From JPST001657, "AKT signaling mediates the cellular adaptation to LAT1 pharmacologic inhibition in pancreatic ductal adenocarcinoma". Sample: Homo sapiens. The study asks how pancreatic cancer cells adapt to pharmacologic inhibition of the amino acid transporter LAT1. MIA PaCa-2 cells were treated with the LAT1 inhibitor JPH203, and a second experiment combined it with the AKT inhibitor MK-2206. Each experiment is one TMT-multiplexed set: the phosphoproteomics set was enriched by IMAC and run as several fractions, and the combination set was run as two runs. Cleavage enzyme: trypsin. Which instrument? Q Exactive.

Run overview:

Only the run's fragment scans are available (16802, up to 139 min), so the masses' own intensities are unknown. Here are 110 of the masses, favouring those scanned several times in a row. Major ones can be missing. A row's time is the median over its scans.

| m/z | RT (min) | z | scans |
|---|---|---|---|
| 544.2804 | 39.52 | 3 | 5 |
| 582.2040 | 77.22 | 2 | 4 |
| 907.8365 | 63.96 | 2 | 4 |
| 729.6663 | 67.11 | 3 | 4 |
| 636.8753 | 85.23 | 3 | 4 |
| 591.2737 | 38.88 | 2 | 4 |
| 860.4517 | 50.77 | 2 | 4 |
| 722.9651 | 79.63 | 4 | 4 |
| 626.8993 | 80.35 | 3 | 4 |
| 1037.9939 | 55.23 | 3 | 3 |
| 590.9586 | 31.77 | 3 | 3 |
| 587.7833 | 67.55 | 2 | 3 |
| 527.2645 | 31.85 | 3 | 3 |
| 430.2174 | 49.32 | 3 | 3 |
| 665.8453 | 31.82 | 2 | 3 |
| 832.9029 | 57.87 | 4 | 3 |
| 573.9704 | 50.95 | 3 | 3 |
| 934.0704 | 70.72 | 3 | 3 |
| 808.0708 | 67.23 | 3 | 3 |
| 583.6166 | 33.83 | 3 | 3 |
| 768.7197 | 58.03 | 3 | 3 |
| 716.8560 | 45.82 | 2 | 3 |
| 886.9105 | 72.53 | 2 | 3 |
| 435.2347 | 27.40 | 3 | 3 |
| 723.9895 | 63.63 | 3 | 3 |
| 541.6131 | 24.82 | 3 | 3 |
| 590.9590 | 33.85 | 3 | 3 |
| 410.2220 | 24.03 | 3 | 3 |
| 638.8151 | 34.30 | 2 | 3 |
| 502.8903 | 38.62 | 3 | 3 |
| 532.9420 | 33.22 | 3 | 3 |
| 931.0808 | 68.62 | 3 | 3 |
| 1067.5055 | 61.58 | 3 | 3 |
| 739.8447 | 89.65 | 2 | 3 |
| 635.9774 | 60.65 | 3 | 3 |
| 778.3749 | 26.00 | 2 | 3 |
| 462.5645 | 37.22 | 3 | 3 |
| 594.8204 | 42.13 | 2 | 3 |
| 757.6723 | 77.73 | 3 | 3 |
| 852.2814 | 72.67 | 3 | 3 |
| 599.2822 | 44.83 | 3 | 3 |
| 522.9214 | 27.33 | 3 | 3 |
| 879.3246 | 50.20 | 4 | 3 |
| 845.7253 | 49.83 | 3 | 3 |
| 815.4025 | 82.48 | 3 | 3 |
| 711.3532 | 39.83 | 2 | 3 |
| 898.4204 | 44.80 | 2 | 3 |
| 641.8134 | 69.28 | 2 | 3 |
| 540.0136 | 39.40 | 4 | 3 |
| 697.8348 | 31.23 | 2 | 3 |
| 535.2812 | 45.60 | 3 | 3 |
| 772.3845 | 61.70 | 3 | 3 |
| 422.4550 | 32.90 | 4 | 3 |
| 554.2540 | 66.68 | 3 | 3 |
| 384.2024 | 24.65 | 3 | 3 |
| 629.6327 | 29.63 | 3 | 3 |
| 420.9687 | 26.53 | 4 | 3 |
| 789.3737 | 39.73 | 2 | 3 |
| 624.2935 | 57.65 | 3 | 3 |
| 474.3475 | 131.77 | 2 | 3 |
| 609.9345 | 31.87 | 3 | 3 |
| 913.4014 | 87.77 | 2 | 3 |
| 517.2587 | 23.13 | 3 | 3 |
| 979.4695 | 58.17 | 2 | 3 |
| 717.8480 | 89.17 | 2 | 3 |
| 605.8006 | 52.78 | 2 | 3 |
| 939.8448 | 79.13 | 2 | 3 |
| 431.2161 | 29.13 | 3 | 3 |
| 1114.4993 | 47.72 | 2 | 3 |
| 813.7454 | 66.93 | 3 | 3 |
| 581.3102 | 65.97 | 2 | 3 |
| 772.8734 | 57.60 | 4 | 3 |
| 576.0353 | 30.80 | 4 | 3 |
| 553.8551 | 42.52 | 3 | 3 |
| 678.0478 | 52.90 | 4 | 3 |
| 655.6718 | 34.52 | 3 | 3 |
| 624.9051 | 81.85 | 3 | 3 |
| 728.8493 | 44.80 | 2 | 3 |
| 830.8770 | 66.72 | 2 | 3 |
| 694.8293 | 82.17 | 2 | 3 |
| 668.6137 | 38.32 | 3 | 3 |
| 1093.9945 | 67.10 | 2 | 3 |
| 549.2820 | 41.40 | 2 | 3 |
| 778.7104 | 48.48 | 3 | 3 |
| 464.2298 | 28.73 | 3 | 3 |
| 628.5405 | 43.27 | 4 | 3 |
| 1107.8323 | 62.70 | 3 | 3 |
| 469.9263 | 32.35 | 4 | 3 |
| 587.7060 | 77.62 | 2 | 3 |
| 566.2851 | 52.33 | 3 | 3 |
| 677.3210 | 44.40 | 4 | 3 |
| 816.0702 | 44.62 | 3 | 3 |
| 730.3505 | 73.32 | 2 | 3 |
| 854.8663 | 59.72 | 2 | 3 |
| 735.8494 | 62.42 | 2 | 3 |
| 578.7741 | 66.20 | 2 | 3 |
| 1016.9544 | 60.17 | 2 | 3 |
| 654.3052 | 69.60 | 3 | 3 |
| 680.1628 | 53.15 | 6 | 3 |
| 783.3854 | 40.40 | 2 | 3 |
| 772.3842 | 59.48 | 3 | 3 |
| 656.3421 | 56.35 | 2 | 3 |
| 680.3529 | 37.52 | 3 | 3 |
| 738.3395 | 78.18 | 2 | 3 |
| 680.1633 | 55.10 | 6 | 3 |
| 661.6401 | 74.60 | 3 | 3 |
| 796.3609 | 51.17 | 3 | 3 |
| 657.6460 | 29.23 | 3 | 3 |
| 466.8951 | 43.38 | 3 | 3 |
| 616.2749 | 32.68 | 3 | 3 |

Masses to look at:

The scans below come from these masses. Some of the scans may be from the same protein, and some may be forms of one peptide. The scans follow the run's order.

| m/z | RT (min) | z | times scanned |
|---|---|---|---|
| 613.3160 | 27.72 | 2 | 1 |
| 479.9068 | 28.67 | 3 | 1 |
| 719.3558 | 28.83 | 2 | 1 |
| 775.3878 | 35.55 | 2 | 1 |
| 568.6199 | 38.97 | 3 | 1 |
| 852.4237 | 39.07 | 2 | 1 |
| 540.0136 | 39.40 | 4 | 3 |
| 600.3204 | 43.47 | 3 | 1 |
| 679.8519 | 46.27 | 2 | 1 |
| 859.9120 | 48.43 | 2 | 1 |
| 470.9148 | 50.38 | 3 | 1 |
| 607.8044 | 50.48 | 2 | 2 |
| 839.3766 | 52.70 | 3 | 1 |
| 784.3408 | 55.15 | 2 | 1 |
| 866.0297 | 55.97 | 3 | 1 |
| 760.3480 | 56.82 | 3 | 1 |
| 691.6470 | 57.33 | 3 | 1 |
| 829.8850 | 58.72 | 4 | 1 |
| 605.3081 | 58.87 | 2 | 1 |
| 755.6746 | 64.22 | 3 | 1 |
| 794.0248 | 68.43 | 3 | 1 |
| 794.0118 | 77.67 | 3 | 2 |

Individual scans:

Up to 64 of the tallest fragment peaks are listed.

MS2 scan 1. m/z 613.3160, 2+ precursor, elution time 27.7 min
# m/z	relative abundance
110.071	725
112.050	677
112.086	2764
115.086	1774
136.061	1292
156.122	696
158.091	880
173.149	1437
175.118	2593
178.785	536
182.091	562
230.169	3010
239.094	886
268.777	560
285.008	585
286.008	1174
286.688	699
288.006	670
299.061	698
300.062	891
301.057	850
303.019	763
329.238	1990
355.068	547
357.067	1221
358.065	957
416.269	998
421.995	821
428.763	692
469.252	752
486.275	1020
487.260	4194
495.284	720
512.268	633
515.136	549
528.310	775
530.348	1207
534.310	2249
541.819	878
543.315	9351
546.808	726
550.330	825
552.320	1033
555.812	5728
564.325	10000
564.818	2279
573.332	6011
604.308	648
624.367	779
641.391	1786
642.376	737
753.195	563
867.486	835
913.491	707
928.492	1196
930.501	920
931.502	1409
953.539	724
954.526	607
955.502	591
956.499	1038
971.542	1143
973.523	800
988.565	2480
Sequence: [+229.1629]-VSRS[+79.9663]PGASR
Match probability: 0.95
Alternative assignments: none
From: Splicing factor, suppressor of white-apricot homolog (SFSWAP, Q12872)
Labelled peaks:
  564.325 precursor-H3PO4++
  487.260 y5
  230.169 intact tag
  112.086 imm(R-NH3)
  175.118 y1
  329.238 b1
  641.391 b4-H3PO4
  416.269 b2
  158.091 y1-NH3
  469.252 y5-H2O
  953.539 b8-H3PO4
  604.308 precursor-H2O++

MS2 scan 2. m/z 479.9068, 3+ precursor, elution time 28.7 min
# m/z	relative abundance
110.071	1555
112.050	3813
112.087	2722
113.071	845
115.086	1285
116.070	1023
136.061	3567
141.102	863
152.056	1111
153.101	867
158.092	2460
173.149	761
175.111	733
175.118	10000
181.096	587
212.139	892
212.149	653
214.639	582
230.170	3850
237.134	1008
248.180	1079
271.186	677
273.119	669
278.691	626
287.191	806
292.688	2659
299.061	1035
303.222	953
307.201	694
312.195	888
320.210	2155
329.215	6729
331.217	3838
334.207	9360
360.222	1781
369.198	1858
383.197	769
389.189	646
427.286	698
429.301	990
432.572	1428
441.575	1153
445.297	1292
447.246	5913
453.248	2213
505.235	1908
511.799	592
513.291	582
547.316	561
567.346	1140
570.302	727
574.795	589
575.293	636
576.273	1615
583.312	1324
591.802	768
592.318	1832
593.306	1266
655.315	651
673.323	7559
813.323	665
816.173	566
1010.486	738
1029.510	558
Sequence: [+229.1629]-TPRT[+79.9663]PASQDR
Match probability: 0.99
Alternative assignments: none
From: Cell division cycle 5-like protein (CDC5L, Q99459)
Labelled peaks:
  175.118 y1
  334.207 b4-H3PO4++
  673.323 y6
  447.246 precursor-H3PO4+++
  230.170 intact tag
  331.217 b1
  112.087 imm(R-NH3)
  292.688 b3++
  158.092 y1-NH3
  505.235 y4
  576.273 y5
  583.312 b9-H3PO4++
  567.346 b3-NH3
  303.222 a1
  383.197 b4++
  273.119 y2-NH3
  655.315 y6-H2O

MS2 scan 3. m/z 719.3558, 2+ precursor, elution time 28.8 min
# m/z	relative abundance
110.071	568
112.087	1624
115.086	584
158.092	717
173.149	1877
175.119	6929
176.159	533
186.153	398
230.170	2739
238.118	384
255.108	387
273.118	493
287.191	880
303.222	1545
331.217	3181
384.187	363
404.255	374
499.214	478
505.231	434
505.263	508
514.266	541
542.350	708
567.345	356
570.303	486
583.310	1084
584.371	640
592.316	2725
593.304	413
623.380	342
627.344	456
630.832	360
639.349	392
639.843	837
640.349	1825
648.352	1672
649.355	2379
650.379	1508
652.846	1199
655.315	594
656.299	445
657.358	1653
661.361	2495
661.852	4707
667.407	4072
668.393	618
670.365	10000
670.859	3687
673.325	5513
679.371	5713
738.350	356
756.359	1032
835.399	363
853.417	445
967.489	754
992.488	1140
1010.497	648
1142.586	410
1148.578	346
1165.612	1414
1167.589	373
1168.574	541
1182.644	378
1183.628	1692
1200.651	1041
The same neutral mass as scan 2, in a different charge state and at about the same time. The peaks in common include scan 2's b1, y1, y4 and y6.
Sequence: [+229.1629]-TPRT[+79.9663]PASQDR
Match probability: 0.99
Alternative assignments: none
From: Cell division cycle 5-like protein (CDC5L, Q99459)
Labelled peaks:
  670.365 precursor-H3PO4++
  175.119 y1
  673.325 y6
  667.407 b4-H3PO4
  331.217 b1
  230.170 intact tag
  112.087 imm(R-NH3)
  303.222 a1
  1165.612 b9-H3PO4
  583.310 b9-H3PO4++
  756.359 y7-H3PO4
  158.092 y1-NH3
  584.371 b3
  655.315 y6-H2O
  505.263 y9-H3PO4++
  273.118 y2-NH3
  499.214 internal PASQD
  656.299 y6-NH3
  505.231 y4
  384.187 internal PASQ
  567.345 b3-NH3

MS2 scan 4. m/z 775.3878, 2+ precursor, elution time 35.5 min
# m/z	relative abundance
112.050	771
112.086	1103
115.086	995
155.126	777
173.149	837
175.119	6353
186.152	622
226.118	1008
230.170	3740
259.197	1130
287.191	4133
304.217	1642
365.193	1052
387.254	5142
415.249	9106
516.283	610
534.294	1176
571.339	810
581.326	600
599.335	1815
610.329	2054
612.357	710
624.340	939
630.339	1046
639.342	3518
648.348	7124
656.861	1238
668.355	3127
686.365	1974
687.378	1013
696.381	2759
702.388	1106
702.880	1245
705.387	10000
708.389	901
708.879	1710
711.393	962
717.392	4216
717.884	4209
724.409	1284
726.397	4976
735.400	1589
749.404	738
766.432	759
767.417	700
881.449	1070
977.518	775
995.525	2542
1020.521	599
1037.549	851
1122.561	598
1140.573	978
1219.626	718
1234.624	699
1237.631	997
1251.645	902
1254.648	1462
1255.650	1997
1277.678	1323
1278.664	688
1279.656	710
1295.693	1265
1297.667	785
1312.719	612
Sequence: [+229.1629]-GQPSS[+79.9663]PQRLDR
Match probability: 0.98
Alternative assignments: none
From: CD2 antigen cytoplasmic tail-binding protein 2 (CD2BP2, O95400)
Labelled peaks:
  415.249 b2
  175.119 y1
  387.254 a2
  726.397 precursor-H3PO4++
  287.191 b1
  230.170 intact tag
  639.342 b10-H3PO4++
  668.355 b5-H3PO4
  610.329 internal PQRLD
  599.335 b4
  1277.678 b10-H3PO4
  259.197 a1
  112.086 imm(R-NH3)
  1037.549 y9-H3PO4
  571.339 a4
  766.432 y6-H2O
  767.417 y6-NH3
  581.326 b4-H2O

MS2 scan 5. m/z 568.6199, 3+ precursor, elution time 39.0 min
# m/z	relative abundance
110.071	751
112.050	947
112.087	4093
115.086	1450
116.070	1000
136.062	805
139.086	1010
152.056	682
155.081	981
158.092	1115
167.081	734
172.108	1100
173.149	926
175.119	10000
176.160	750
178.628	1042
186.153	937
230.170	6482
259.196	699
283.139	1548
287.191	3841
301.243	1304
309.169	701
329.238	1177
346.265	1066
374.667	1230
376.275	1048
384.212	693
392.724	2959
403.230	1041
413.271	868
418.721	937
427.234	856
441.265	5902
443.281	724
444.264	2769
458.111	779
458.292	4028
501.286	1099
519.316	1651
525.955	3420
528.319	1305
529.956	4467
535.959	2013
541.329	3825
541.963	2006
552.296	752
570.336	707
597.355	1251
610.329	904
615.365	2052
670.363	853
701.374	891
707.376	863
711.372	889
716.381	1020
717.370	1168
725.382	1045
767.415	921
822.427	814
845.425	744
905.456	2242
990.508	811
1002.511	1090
Sequence: [+229.1629]-GPGQPSS[+79.9663]PQRLDR
Match probability: 0.90
Alternative assignments: [+229.1629]-GPGQPS[+79.9663]SPQRLDR - 0.05
From: CD2 antigen cytoplasmic tail-binding protein 2 (CD2BP2, O95400)
Labelled peaks for the first candidate:
  175.119 y1
  230.170 intact tag
  441.265 b3
  112.087 imm(R-NH3)
  287.191 b1
  392.724 y6++
  535.959 precursor-H3PO4+++
  283.139 internal PGQ
  158.092 y1-NH3
  403.230 y3
  716.381 b12-H3PO4++
  767.415 y6-NH3
  610.329 internal PQRLD
  413.271 a3
  427.234 y7-H3PO4++
  670.363 y5-NH3
  822.427 b7-H3PO4
  552.296 b4-NH3
  259.196 a1
  384.212 y6-NH3++

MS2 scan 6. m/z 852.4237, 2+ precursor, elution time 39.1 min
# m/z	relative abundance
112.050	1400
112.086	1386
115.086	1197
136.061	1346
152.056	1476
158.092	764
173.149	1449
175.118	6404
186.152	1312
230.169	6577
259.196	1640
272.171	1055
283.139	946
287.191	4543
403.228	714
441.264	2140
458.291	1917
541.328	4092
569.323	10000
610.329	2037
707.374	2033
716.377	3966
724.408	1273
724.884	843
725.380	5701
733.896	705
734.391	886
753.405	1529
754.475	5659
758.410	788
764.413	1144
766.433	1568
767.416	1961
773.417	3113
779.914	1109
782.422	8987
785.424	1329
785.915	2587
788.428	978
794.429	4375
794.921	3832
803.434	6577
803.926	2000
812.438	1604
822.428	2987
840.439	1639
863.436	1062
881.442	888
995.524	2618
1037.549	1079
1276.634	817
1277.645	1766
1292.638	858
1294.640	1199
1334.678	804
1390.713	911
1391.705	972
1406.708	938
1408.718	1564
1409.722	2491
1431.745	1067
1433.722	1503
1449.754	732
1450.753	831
Same neutral mass as scan 5, at another charge and at about the same time. Recurring here: that scan's b1, b3, y1 and y3.
Sequence: [+229.1629]-GPGQPSS[+79.9663]PQRLDR
Match probability: 0.98
Alternative assignments: none
From: CD2 antigen cytoplasmic tail-binding protein 2 (CD2BP2, O95400)
Labelled peaks:
  569.323 b4
  230.169 intact tag
  803.434 precursor-H3PO4++
  175.118 y1
  287.191 b1
  541.328 a4
  716.377 b12-H3PO4++
  822.428 b7-H3PO4
  441.264 b3
  610.329 internal PQRLD
  767.416 y6-NH3
  259.196 a1
  766.433 y6-H2O
  753.405 b6
  112.086 imm(R-NH3)
  1037.549 y9-H3PO4
  1431.745 b12-H3PO4
  283.139 internal PGQ
  158.092 y1-NH3
  403.228 y3

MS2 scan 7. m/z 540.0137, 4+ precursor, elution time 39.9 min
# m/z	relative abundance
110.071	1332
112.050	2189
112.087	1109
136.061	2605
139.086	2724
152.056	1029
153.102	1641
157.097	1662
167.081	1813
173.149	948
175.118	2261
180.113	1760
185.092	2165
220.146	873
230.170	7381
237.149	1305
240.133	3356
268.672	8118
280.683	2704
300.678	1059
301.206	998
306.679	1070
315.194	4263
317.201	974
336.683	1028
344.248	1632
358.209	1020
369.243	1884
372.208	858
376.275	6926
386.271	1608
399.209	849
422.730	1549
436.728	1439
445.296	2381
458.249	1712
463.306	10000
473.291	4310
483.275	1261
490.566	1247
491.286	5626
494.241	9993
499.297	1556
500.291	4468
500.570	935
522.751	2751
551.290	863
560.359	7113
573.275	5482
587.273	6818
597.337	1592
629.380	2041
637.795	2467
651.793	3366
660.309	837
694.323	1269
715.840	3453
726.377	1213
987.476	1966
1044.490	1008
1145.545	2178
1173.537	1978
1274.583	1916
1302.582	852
Sequence: not identified

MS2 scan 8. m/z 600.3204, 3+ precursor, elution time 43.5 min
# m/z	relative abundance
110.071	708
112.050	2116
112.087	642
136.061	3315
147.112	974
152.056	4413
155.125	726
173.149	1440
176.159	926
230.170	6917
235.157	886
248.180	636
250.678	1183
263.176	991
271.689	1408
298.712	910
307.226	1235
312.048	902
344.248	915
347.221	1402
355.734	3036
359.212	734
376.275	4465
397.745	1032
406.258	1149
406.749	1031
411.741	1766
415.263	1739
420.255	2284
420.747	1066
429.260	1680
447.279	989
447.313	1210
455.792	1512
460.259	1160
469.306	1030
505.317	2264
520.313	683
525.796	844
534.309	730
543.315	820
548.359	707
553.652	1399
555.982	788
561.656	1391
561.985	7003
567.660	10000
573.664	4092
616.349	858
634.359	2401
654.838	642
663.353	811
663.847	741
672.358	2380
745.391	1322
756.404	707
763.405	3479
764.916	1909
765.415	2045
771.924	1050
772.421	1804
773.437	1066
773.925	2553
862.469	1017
Sequence: [+229.1629]-RRVS[+79.9663]EVEEEK[+229.1629]
Match probability: 0.99
Alternative assignments: none
From: U4/U6.U5 tri-snRNP-associated protein 1 (SART1, O43290)
Labelled peaks:
  567.660 precursor-H3PO4+++
  230.170 intact tag
  376.275 y1
  763.405 y4
  355.734 b4-H3PO4++
  634.359 y3
  420.255 b5-H3PO4++
  505.317 y2
  271.689 b2++
  745.391 y4-H2O
  862.469 y5
  263.176 b2-NH3++
  616.349 y3-H2O
  663.353 b9-H3PO4++
  534.309 b7-H3PO4++
  112.087 imm(R-NH3)

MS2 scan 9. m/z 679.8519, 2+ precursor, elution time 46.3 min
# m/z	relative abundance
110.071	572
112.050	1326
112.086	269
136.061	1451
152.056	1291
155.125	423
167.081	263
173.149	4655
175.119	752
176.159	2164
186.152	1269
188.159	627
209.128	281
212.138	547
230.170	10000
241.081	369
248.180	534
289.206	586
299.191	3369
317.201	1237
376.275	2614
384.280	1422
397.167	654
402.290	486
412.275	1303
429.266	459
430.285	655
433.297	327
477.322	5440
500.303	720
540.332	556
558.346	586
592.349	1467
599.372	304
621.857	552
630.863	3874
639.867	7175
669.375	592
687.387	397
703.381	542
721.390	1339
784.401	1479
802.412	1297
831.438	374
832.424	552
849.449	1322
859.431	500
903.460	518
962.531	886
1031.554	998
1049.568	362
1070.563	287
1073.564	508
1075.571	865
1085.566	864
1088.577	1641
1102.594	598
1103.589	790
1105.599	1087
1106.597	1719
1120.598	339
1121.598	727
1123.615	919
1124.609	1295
Sequence: [+229.1629]-S[+79.9663]IQEDTK[+229.1629]
Match probability: 0.99
Alternative assignments: none
From: EH domain-binding protein 1 (EHBP1, Q8NDI1)
Labelled peaks:
  230.170 intact tag
  477.322 y2
  630.863 precursor-H3PO4++
  376.275 y1
  784.401 b5-H3PO4
  592.349 y3
  721.390 y4
  849.449 y5
  412.275 b2-H3PO4
  962.531 y6
  397.167 b1
  669.375 b4-H3PO4
  540.332 b3-H3PO4
  832.424 y5-NH3
  703.381 y4-H2O
  831.438 y5-H2O

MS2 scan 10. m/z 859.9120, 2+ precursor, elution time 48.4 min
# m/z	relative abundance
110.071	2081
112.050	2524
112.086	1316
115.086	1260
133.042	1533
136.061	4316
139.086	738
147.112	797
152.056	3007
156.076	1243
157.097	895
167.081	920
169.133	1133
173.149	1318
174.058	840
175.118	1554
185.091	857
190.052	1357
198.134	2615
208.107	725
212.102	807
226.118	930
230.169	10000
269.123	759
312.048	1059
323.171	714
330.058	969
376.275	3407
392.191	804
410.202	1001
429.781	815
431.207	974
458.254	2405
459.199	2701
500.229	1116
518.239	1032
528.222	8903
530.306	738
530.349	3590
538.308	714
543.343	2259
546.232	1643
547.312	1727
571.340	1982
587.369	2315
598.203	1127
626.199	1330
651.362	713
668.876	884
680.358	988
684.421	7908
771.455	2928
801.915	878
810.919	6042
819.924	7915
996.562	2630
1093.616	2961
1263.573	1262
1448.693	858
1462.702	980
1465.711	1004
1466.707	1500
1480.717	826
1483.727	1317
Sequence: [+42.0106]-MERS[+79.9663]PPQSPGPGK[+229.1629]
Match probability: 0.99
Alternative assignments: none
From: Thioredoxin reductase 3 (TXNRD3, Q86VQ6)
Labelled peaks:
  230.169 intact tag
  528.222 b4-H3PO4
  684.421 y5
  810.919 precursor-H3PO4++
  530.349 y3
  376.275 y1
  1093.616 y9
  771.455 y6
  459.199 b3
  996.562 y8
  587.369 y4
  547.312 y9++
  626.199 b4
  112.086 imm(R-NH3)
  598.203 a4
  410.202 internal PPQS
  431.207 a3
  174.058 b1
  212.102 internal GPG
  323.171 internal PPQ
  538.308 y9-H2O++

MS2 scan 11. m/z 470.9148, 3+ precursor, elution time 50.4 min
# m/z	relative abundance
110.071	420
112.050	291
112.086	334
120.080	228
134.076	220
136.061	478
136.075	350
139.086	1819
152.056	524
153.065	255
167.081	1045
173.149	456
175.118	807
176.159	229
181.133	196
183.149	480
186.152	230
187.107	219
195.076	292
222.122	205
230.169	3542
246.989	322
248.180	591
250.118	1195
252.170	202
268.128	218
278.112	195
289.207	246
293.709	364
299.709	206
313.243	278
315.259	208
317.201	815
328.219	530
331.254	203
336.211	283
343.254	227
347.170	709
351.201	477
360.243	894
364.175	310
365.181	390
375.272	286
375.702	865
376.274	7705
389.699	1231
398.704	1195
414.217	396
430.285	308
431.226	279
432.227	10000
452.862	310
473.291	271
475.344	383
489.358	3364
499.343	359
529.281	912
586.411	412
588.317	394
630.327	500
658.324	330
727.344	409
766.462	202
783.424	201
Sequence: [+229.1629]-SDPES[+79.9663]PIK[+229.1629]
Match probability: 0.99
Alternative assignments: none
From: EH domain-binding protein 1 (EHBP1, Q8NDI1)
Labelled peaks:
  432.227 b2
  376.274 y1
  230.169 intact tag
  489.358 y2
  529.281 b3
  317.201 b1
  328.219 y4-H3PO4++
  630.327 a4
  586.411 y3
  727.344 b5-H3PO4
  414.217 b2-H2O
  293.709 y3++
  658.324 b4
  289.207 a1

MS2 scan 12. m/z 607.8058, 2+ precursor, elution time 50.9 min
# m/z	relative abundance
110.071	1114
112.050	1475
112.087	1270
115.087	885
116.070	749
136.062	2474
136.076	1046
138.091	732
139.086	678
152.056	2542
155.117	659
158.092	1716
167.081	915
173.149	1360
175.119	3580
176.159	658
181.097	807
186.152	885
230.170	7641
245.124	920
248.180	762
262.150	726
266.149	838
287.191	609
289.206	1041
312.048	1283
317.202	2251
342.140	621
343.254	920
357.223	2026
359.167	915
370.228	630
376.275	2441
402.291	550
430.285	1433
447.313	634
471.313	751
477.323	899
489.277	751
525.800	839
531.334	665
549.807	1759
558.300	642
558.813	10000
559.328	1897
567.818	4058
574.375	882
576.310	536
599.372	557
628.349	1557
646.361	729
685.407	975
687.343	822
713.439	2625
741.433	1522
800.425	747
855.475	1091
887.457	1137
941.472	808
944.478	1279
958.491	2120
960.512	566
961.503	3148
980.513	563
Sequence: [+229.1629]-SLES[+79.9663]INSR
Match probability: 0.99
Alternative assignments: none
From: Large ribosomal subunit protein eL30 (RPL30, P62888)
Labelled peaks:
  558.813 precursor-H3PO4++
  230.170 intact tag
  175.119 y1
  317.202 b1
  559.328 b3
  158.092 y1-NH3
  628.349 b4-H3PO4
  741.433 b5-H3PO4
  430.285 b2
  112.087 imm(R-NH3)
  855.475 b6-H3PO4
  289.206 a1
  245.124 y2-NH3
  359.167 y3-NH3
  687.343 y6-H3PO4
  489.277 y4
  800.425 y7-H3PO4
  262.150 y2
  531.334 a3
  558.300 y5-H3PO4
  402.291 a2

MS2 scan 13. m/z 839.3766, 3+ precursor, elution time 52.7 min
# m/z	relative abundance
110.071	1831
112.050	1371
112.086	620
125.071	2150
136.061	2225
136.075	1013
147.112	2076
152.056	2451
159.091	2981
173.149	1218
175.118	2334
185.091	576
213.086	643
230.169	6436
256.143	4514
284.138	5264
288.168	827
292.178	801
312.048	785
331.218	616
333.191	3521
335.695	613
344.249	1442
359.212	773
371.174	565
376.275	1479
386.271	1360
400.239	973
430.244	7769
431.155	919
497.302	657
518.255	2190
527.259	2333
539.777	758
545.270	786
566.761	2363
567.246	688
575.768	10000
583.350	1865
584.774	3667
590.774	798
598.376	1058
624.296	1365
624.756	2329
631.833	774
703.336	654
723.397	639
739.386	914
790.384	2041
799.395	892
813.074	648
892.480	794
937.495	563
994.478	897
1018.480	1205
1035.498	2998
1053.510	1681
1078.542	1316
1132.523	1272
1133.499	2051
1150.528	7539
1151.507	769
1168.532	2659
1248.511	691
Sequence: no reliable match

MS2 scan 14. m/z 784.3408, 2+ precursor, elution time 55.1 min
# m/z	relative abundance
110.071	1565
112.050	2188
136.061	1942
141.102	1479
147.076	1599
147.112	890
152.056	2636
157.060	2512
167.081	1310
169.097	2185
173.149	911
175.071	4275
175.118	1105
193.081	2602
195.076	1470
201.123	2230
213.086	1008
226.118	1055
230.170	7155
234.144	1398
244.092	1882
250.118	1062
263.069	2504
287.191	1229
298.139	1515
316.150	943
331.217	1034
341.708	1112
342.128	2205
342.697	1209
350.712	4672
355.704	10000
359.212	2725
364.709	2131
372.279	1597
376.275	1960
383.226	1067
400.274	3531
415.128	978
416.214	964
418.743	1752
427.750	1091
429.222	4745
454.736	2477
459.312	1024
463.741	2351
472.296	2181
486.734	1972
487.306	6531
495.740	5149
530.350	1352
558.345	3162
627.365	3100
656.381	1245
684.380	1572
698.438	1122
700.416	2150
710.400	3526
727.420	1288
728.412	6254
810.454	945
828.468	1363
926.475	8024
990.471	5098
Sequence: [+229.1629]-GLSAS[+79.9663]TM[+15.9949]DLSSSS
Match probability: 0.85
Alternative assignments: [+229.1629]-GLSAST[+79.9663]M[+15.9949]DLSSSS - 0.15
From: Kinesin light chain 4 (KLC4, Q9NSK0)
Labelled peaks for the first candidate:
  230.170 intact tag
  487.306 b3
  728.412 b6-H3PO4
  990.471 b8-H3PO4
  175.071 y2-H2O
  400.274 b2
  558.345 b4
  627.365 b5-H3PO4
  193.081 y2
  372.279 a2
  298.139 internal DLS-H2O
  530.350 a4
  287.191 b1
  459.312 a3
  316.150 internal DLS

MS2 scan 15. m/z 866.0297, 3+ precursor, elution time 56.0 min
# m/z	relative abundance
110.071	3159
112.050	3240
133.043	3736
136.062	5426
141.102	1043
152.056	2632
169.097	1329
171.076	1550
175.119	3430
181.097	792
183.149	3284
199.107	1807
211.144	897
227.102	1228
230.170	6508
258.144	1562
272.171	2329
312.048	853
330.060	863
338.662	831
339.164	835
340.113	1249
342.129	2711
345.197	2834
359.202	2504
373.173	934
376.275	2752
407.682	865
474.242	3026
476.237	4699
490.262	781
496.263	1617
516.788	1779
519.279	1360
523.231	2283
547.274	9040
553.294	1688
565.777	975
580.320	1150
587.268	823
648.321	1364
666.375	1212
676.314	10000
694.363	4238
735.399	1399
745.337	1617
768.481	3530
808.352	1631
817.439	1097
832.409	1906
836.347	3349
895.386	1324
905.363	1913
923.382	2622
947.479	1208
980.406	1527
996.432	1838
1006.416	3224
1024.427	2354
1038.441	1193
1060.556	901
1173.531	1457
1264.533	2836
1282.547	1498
Sequence: [+229.1629]-DMAEC[+57.0215]STPLPEDC[+57.0215]S[+79.9663]PTHSPR
Match probability: 0.99
Alternative assignments: none
From: A-kinase anchor protein 13 (AKAP13, Q12802)
Labelled peaks:
  676.314 b4
  547.274 b3
  230.170 intact tag
  476.237 b2
  694.363 y6
  133.043 imm(C(cam))
  175.119 y1
  836.347 b5
  183.149 internal PL-CO
  1006.416 b7-H2O
  110.071 imm(H)
  1264.533 y11-H3PO4
  345.197 b1
  342.129 internal PED
  923.382 b6
  359.202 y3
  1024.427 b7
  272.171 y2
  905.363 b6-H2O
  996.432 a7
  199.107 internal TP
  808.352 a5
  496.263 y4
  648.321 a4
  519.279 a3
  895.386 a6
  227.102 internal PE
  1038.441 y9-H3PO4
  211.144 internal PL
  181.097 internal TP-H2O

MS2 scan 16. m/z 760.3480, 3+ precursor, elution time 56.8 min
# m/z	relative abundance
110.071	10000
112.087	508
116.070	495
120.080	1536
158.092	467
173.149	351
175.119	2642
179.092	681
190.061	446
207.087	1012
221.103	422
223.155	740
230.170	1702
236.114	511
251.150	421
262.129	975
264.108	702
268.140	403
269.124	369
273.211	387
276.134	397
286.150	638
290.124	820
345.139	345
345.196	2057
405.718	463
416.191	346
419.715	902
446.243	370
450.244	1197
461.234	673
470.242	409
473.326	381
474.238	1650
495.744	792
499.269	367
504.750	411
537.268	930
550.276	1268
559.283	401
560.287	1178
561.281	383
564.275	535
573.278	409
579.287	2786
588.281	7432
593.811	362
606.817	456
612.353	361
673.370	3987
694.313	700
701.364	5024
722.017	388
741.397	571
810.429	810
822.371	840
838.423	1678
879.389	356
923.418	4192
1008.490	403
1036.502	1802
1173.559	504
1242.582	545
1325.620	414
Sequence: [+229.1629]-DENIHTS[+79.9663]HITQDEFQR
Match probability: 0.75
Alternative assignments: [+229.1629]-DENIHT[+79.9663]SHITQDEFQR - 0.25
From: Centromere protein C (CENPC, Q03188)
Labelled peaks for the first candidate:
  110.071 imm(H)
  588.281 b3
  701.364 b4
  923.418 y7
  673.370 a4
  579.287 y4
  175.119 y1
  345.196 b1
  1036.502 y8
  230.170 intact tag
  838.423 b5
  474.238 b2
  120.080 imm(F)
  450.244 y3
  560.287 a3
  419.715 b5++
  822.371 y6
  810.429 a5
  223.155 internal IH-CO
  694.313 y5
  461.234 b6-H2O++
  286.150 y2-NH3
  1242.582 y10-H3PO4
  112.087 imm(R-NH3)
  1173.559 y9
  158.092 y1-NH3
  251.150 internal IH
  504.750 b7-H3PO4++
  470.242 b6++
  573.278 b8-H3PO4++
  1008.490 b7-H3PO4
  276.134 internal FQ
  561.281 y4-H2O
  446.243 a2
  345.139 internal TQD

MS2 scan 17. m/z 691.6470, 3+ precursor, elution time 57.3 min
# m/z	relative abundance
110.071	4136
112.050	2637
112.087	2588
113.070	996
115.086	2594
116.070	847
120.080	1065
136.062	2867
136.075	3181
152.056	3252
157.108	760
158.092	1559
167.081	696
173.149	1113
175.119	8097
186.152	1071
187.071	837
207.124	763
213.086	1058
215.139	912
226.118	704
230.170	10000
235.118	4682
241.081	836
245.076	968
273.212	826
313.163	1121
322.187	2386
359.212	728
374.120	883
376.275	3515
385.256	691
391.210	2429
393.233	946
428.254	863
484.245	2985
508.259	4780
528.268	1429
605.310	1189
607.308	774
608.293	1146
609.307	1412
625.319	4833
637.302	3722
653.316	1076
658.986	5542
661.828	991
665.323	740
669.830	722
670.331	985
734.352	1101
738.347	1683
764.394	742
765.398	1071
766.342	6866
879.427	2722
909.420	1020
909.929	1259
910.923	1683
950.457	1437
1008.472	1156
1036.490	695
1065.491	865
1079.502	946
Sequence: [+229.1629]-YDEELEGERPHS[+79.9663]FR
Match probability: 0.99
Alternative assignments: none
From: U4/U6.U5 tri-snRNP-associated protein 1 (SART1, O43290)
Labelled peaks:
  230.170 intact tag
  175.119 y1
  766.342 b4
  658.986 precursor-H3PO4+++
  625.319 y5-H3PO4
  508.259 b2
  235.118 internal PH
  110.071 imm(H)
  637.302 b3
  136.075 imm(Y)
  484.245 y8-H3PO4++
  879.427 b5
  112.087 imm(R-NH3)
  391.210 y3-H3PO4
  322.187 y2
  738.347 a4
  158.092 y1-NH3
  528.268 y4-H3PO4
  609.307 a3
  605.310 y10-H3PO4++
  1008.472 b6
  313.163 y5-H3PO4++
  734.352 y12-H3PO4++
  120.080 imm(F)
  670.331 y11-H3PO4++ isotope
  245.076 internal DE
  393.233 b1
  374.120 internal DEE
  1065.491 b7
  187.071 internal EG
  207.124 internal PH-CO
  157.108 y1-H2O
  669.830 y11-H3PO4++

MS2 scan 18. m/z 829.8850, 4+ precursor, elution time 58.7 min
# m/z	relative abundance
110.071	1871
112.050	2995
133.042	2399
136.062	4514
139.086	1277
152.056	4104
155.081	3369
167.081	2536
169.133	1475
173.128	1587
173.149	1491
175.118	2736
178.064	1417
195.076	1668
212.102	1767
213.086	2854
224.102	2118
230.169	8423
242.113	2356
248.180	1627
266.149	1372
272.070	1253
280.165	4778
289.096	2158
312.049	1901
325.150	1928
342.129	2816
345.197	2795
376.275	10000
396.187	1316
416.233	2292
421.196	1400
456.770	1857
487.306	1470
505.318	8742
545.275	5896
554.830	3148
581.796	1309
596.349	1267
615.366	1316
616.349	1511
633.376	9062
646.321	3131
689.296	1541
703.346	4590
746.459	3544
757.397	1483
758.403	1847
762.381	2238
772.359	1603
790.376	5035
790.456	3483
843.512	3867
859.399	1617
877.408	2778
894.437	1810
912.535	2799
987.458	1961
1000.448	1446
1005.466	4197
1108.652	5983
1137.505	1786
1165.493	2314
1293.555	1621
Sequence: [+229.1629]-DAETGSSQC[+57.0215]QTPGSTASSEPVS[+79.9663]PLQEK[+229.1629]
Match probability: 0.99
Alternative assignments: none
From: Rho GTPase-activating protein 32 (ARHGAP32, A7KAX9)
Labelled peaks:
  376.275 y1
  633.376 y3
  505.318 y2
  230.169 intact tag
  1108.652 y8-H3PO4
  545.275 b3
  790.376 b6
  703.346 b5
  1005.466 b8
  843.512 y5
  746.459 y4
  155.081 internal PG
  554.830 y8-H3PO4++
  646.321 b4
  912.535 y6-H3PO4
  345.197 b1
  877.408 b7
  133.042 imm(C(cam))
  242.113 internal PGS
  1165.493 b9
  416.233 b2
  762.381 a6
  289.096 internal QC[+57.0215]
  224.102 internal PGS-H2O
  987.458 b8-H2O
  456.770 y6-H3PO4++
  1137.505 a9
  1293.555 b10
  859.399 b7-H2O
  772.359 b6-H2O
  616.349 y3-NH3
  487.306 y2-H2O
  615.366 y3-H2O

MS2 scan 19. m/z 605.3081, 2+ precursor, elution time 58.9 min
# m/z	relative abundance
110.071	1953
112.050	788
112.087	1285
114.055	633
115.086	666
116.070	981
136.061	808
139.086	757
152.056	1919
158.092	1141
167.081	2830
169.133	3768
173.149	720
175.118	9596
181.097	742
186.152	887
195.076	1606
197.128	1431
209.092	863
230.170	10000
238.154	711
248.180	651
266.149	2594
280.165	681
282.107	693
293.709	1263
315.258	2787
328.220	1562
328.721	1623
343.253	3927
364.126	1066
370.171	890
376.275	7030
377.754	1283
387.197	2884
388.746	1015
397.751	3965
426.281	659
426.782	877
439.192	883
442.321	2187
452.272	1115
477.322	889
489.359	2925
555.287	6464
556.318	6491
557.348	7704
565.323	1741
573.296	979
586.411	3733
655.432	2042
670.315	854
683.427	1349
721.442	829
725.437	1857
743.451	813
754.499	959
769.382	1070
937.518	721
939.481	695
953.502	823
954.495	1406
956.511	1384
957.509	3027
Sequence: [+229.1629]-LVDVS[+79.9663]PDR
Match probability: 0.99
Alternative assignments: none
From: G2 and S phase-expressed protein 1 (GTSE1, Q9NYZ3)
Labelled peaks:
  230.170 intact tag
  175.118 y1
  557.348 b3
  556.318 precursor-H3PO4++
  555.287 y5-H3PO4
  343.253 b1
  387.197 y3
  315.258 a1
  442.321 b2
  725.437 b5-H3PO4
  112.087 imm(R-NH3)
  158.092 y1-NH3
  769.382 y7-H3PO4
  364.126 internal VS[+79.9663]P
  370.171 y3-NH3
  670.315 y6-H3PO4
  937.518 b7-H3PO4

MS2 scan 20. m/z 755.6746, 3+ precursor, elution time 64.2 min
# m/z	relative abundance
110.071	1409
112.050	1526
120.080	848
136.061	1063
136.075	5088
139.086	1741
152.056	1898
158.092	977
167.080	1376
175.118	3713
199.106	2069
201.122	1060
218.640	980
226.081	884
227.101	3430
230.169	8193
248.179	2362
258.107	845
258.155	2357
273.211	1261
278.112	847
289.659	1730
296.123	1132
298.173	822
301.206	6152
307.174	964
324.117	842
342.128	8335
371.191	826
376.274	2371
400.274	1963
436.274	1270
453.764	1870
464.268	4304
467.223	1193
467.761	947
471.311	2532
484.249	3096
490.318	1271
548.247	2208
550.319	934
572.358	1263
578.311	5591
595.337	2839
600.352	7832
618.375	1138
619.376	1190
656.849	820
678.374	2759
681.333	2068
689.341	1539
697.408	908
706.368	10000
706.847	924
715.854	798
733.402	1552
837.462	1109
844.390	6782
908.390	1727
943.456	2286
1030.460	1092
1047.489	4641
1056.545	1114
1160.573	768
Sequence: [+229.1629]-AYNQPEDLVYS[+79.9663]QPEM[+15.9949]R
Match probability: 0.95
Alternative assignments: none
From: Tyrosine-protein phosphatase non-receptor type 14 (PTPN14, Q15678)
Labelled peaks:
  706.368 b4
  342.128 internal PED
  230.169 intact tag
  301.206 b1
  578.311 b3
  136.075 imm(Y)
  1047.489 b7
  464.268 b2
  175.118 y1
  484.249 y4-CH4SO
  678.374 a4
  258.155 y2-CH4SO
  548.247 y4
  908.390 y7-H3PO4
  689.341 b4-NH3
  436.274 a2
  273.211 a1
  1030.460 b7-NH3
  158.092 y1-NH3
  550.319 a3
  324.117 internal PED-H2O
  1160.573 b8

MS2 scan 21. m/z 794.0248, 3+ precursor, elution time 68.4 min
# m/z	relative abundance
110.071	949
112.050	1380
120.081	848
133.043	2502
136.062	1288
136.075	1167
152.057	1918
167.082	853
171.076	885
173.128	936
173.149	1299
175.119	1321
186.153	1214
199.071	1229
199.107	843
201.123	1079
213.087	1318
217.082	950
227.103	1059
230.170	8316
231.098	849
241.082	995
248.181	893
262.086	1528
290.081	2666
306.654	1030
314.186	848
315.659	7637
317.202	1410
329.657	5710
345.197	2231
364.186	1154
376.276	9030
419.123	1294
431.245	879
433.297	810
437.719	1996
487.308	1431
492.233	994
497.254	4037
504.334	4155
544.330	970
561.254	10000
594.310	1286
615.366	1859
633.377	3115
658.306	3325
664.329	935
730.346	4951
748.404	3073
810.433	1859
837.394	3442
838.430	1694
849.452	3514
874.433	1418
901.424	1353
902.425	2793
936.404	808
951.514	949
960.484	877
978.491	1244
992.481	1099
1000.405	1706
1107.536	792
Sequence: [+229.1629]-DM[+15.9949]S[+79.9663]PPFIC[+57.0215]EETDEQK[+229.1629]
Match probability: 0.99
Alternative assignments: none
From: EH domain-binding protein 1 (EHBP1, Q8NDI1)
Labelled peaks:
  561.254 b3-H3PO4
  376.276 y1
  230.170 intact tag
  504.334 y2
  849.452 y5
  658.306 b4-H3PO4
  633.377 y3
  748.404 y4
  902.425 b6-H3PO4
  133.043 imm(C(cam))
  345.197 b1
  615.366 y3-H2O
  1000.405 b6
  487.308 y2-NH3
  317.202 a1
  419.123 internal C[+57.0215]EE
  978.491 y6
  492.233 b2
  960.484 y6-H2O
  120.081 imm(F)
  936.404 y13-NH3++
  1107.536 y7

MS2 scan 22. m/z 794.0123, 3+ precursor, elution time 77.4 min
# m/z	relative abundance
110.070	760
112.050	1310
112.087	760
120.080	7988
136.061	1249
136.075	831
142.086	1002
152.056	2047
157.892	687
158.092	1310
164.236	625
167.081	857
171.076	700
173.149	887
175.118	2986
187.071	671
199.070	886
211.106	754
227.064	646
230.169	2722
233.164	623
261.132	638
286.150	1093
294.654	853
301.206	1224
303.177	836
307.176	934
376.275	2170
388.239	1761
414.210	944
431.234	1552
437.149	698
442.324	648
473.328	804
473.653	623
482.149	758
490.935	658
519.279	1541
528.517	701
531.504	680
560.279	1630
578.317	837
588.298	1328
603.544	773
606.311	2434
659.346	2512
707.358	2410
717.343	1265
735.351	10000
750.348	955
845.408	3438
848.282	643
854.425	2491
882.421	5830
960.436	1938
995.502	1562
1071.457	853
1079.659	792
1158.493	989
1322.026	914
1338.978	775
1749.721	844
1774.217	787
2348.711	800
Sequence: [+229.1629]-ASMSEFLES[+79.9663]EDGEVEQQR
Match probability: 0.99
Alternative assignments: none
From: Polycomb protein SUZ12 (SUZ12, Q15022)
Labelled peaks:
  735.351 b5
  120.080 imm(F)
  882.421 b6
  845.408 y7
  175.118 y1
  230.169 intact tag
  659.346 y5
  854.425 a6
  606.311 b4
  707.358 a5
  960.436 y8
  388.239 b2
  560.279 y4
  995.502 b7
  431.234 y3
  519.279 b3
  588.298 b4-H2O
  158.092 y1-NH3
  717.343 b5-H2O
  301.206 b1
  286.150 y2-NH3
  1158.493 y10-H3PO4
  414.210 y3-NH3
  578.317 a4
  303.177 y2
  112.087 imm(R-NH3)
  187.071 internal GE

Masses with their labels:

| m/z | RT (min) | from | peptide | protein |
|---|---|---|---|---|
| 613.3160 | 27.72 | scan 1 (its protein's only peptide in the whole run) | [+229.1629]-VSRS[+79.9663]PGASR | SFSWAP (rests on one peptide) |
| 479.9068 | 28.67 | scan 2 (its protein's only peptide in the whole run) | [+229.1629]-TPRT[+79.9663]PASQDR | CDC5L (rests on one peptide) |
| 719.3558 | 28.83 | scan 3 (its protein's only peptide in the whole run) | [+229.1629]-TPRT[+79.9663]PASQDR | CDC5L (rests on one peptide) |
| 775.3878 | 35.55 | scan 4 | [+229.1629]-GQPSS[+79.9663]PQRLDR | CD2BP2 |
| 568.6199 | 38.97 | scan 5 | [+229.1629]-GPGQPSS[+79.9663]PQRLDR (site uncertain) | CD2BP2 |
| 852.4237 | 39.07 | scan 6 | [+229.1629]-GPGQPSS[+79.9663]PQRLDR | CD2BP2 |
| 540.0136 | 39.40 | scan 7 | not assigned | - |
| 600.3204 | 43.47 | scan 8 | [+229.1629]-RRVS[+79.9663]EVEEEK[+229.1629] | SART1 |
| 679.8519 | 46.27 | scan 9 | [+229.1629]-S[+79.9663]IQEDTK[+229.1629] | EHBP1 |
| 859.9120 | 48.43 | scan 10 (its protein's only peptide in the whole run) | [+42.0106]-MERS[+79.9663]PPQSPGPGK[+229.1629] | TXNRD3 (rests on one peptide) |
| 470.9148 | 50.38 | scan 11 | [+229.1629]-SDPES[+79.9663]PIK[+229.1629] | EHBP1 |
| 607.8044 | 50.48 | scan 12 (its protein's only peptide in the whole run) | [+229.1629]-SLES[+79.9663]INSR | RPL30 (rests on one peptide) |
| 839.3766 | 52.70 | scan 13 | not assigned | - |
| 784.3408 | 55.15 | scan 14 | [+229.1629]-GLSAS[+79.9663]TM[+15.9949]DLSSSS (site uncertain) | KLC4 |
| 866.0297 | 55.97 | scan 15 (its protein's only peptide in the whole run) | [+229.1629]-DMAEC[+57.0215]STPLPEDC[+57.0215]S[+79.9663]PTHSPR | AKAP13 (rests on one peptide) |
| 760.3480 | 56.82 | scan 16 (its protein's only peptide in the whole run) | [+229.1629]-DENIHTS[+79.9663]HITQDEFQR (site uncertain) | CENPC (rests on one peptide) |
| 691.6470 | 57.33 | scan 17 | [+229.1629]-YDEELEGERPHS[+79.9663]FR | SART1 |
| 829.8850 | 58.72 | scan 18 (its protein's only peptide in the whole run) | [+229.1629]-DAETGSSQC[+57.0215]QTPGSTASSEPVS[+79.9663]PLQEK[+229.1629] | ARHGAP32 (rests on one peptide) |
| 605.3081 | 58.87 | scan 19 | [+229.1629]-LVDVS[+79.9663]PDR | GTSE1 |
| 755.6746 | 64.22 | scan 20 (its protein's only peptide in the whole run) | [+229.1629]-AYNQPEDLVYS[+79.9663]QPEM[+15.9949]R | PTPN14 (rests on one peptide) |
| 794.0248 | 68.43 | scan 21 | [+229.1629]-DM[+15.9949]S[+79.9663]PPFIC[+57.0215]EETDEQK[+229.1629] | EHBP1 |
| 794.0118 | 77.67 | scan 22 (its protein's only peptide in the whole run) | [+229.1629]-ASMSEFLES[+79.9663]EDGEVEQQR | SUZ12 (rests on one peptide) |

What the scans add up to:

- Scans 4, 5 and 6: 2 peptides of CD2 antigen cytoplasmic tail-binding protein 2 (CD2BP2, O95400). These scans cover residues 189-201 of its 341 residues.
- Scans 8 and 17: 2 peptides of U4/U6.U5 tri-snRNP-associated protein 1 (SART1, O43290). These scans cover residues 337-350 and 445-454 of its 800 residues.
- Scans 9, 11 and 21: 3 peptides of EH domain-binding protein 1 (EHBP1, Q8NDI1). These scans cover residues 708-722, 747-754 and 1035-1041 of its 1231 residues.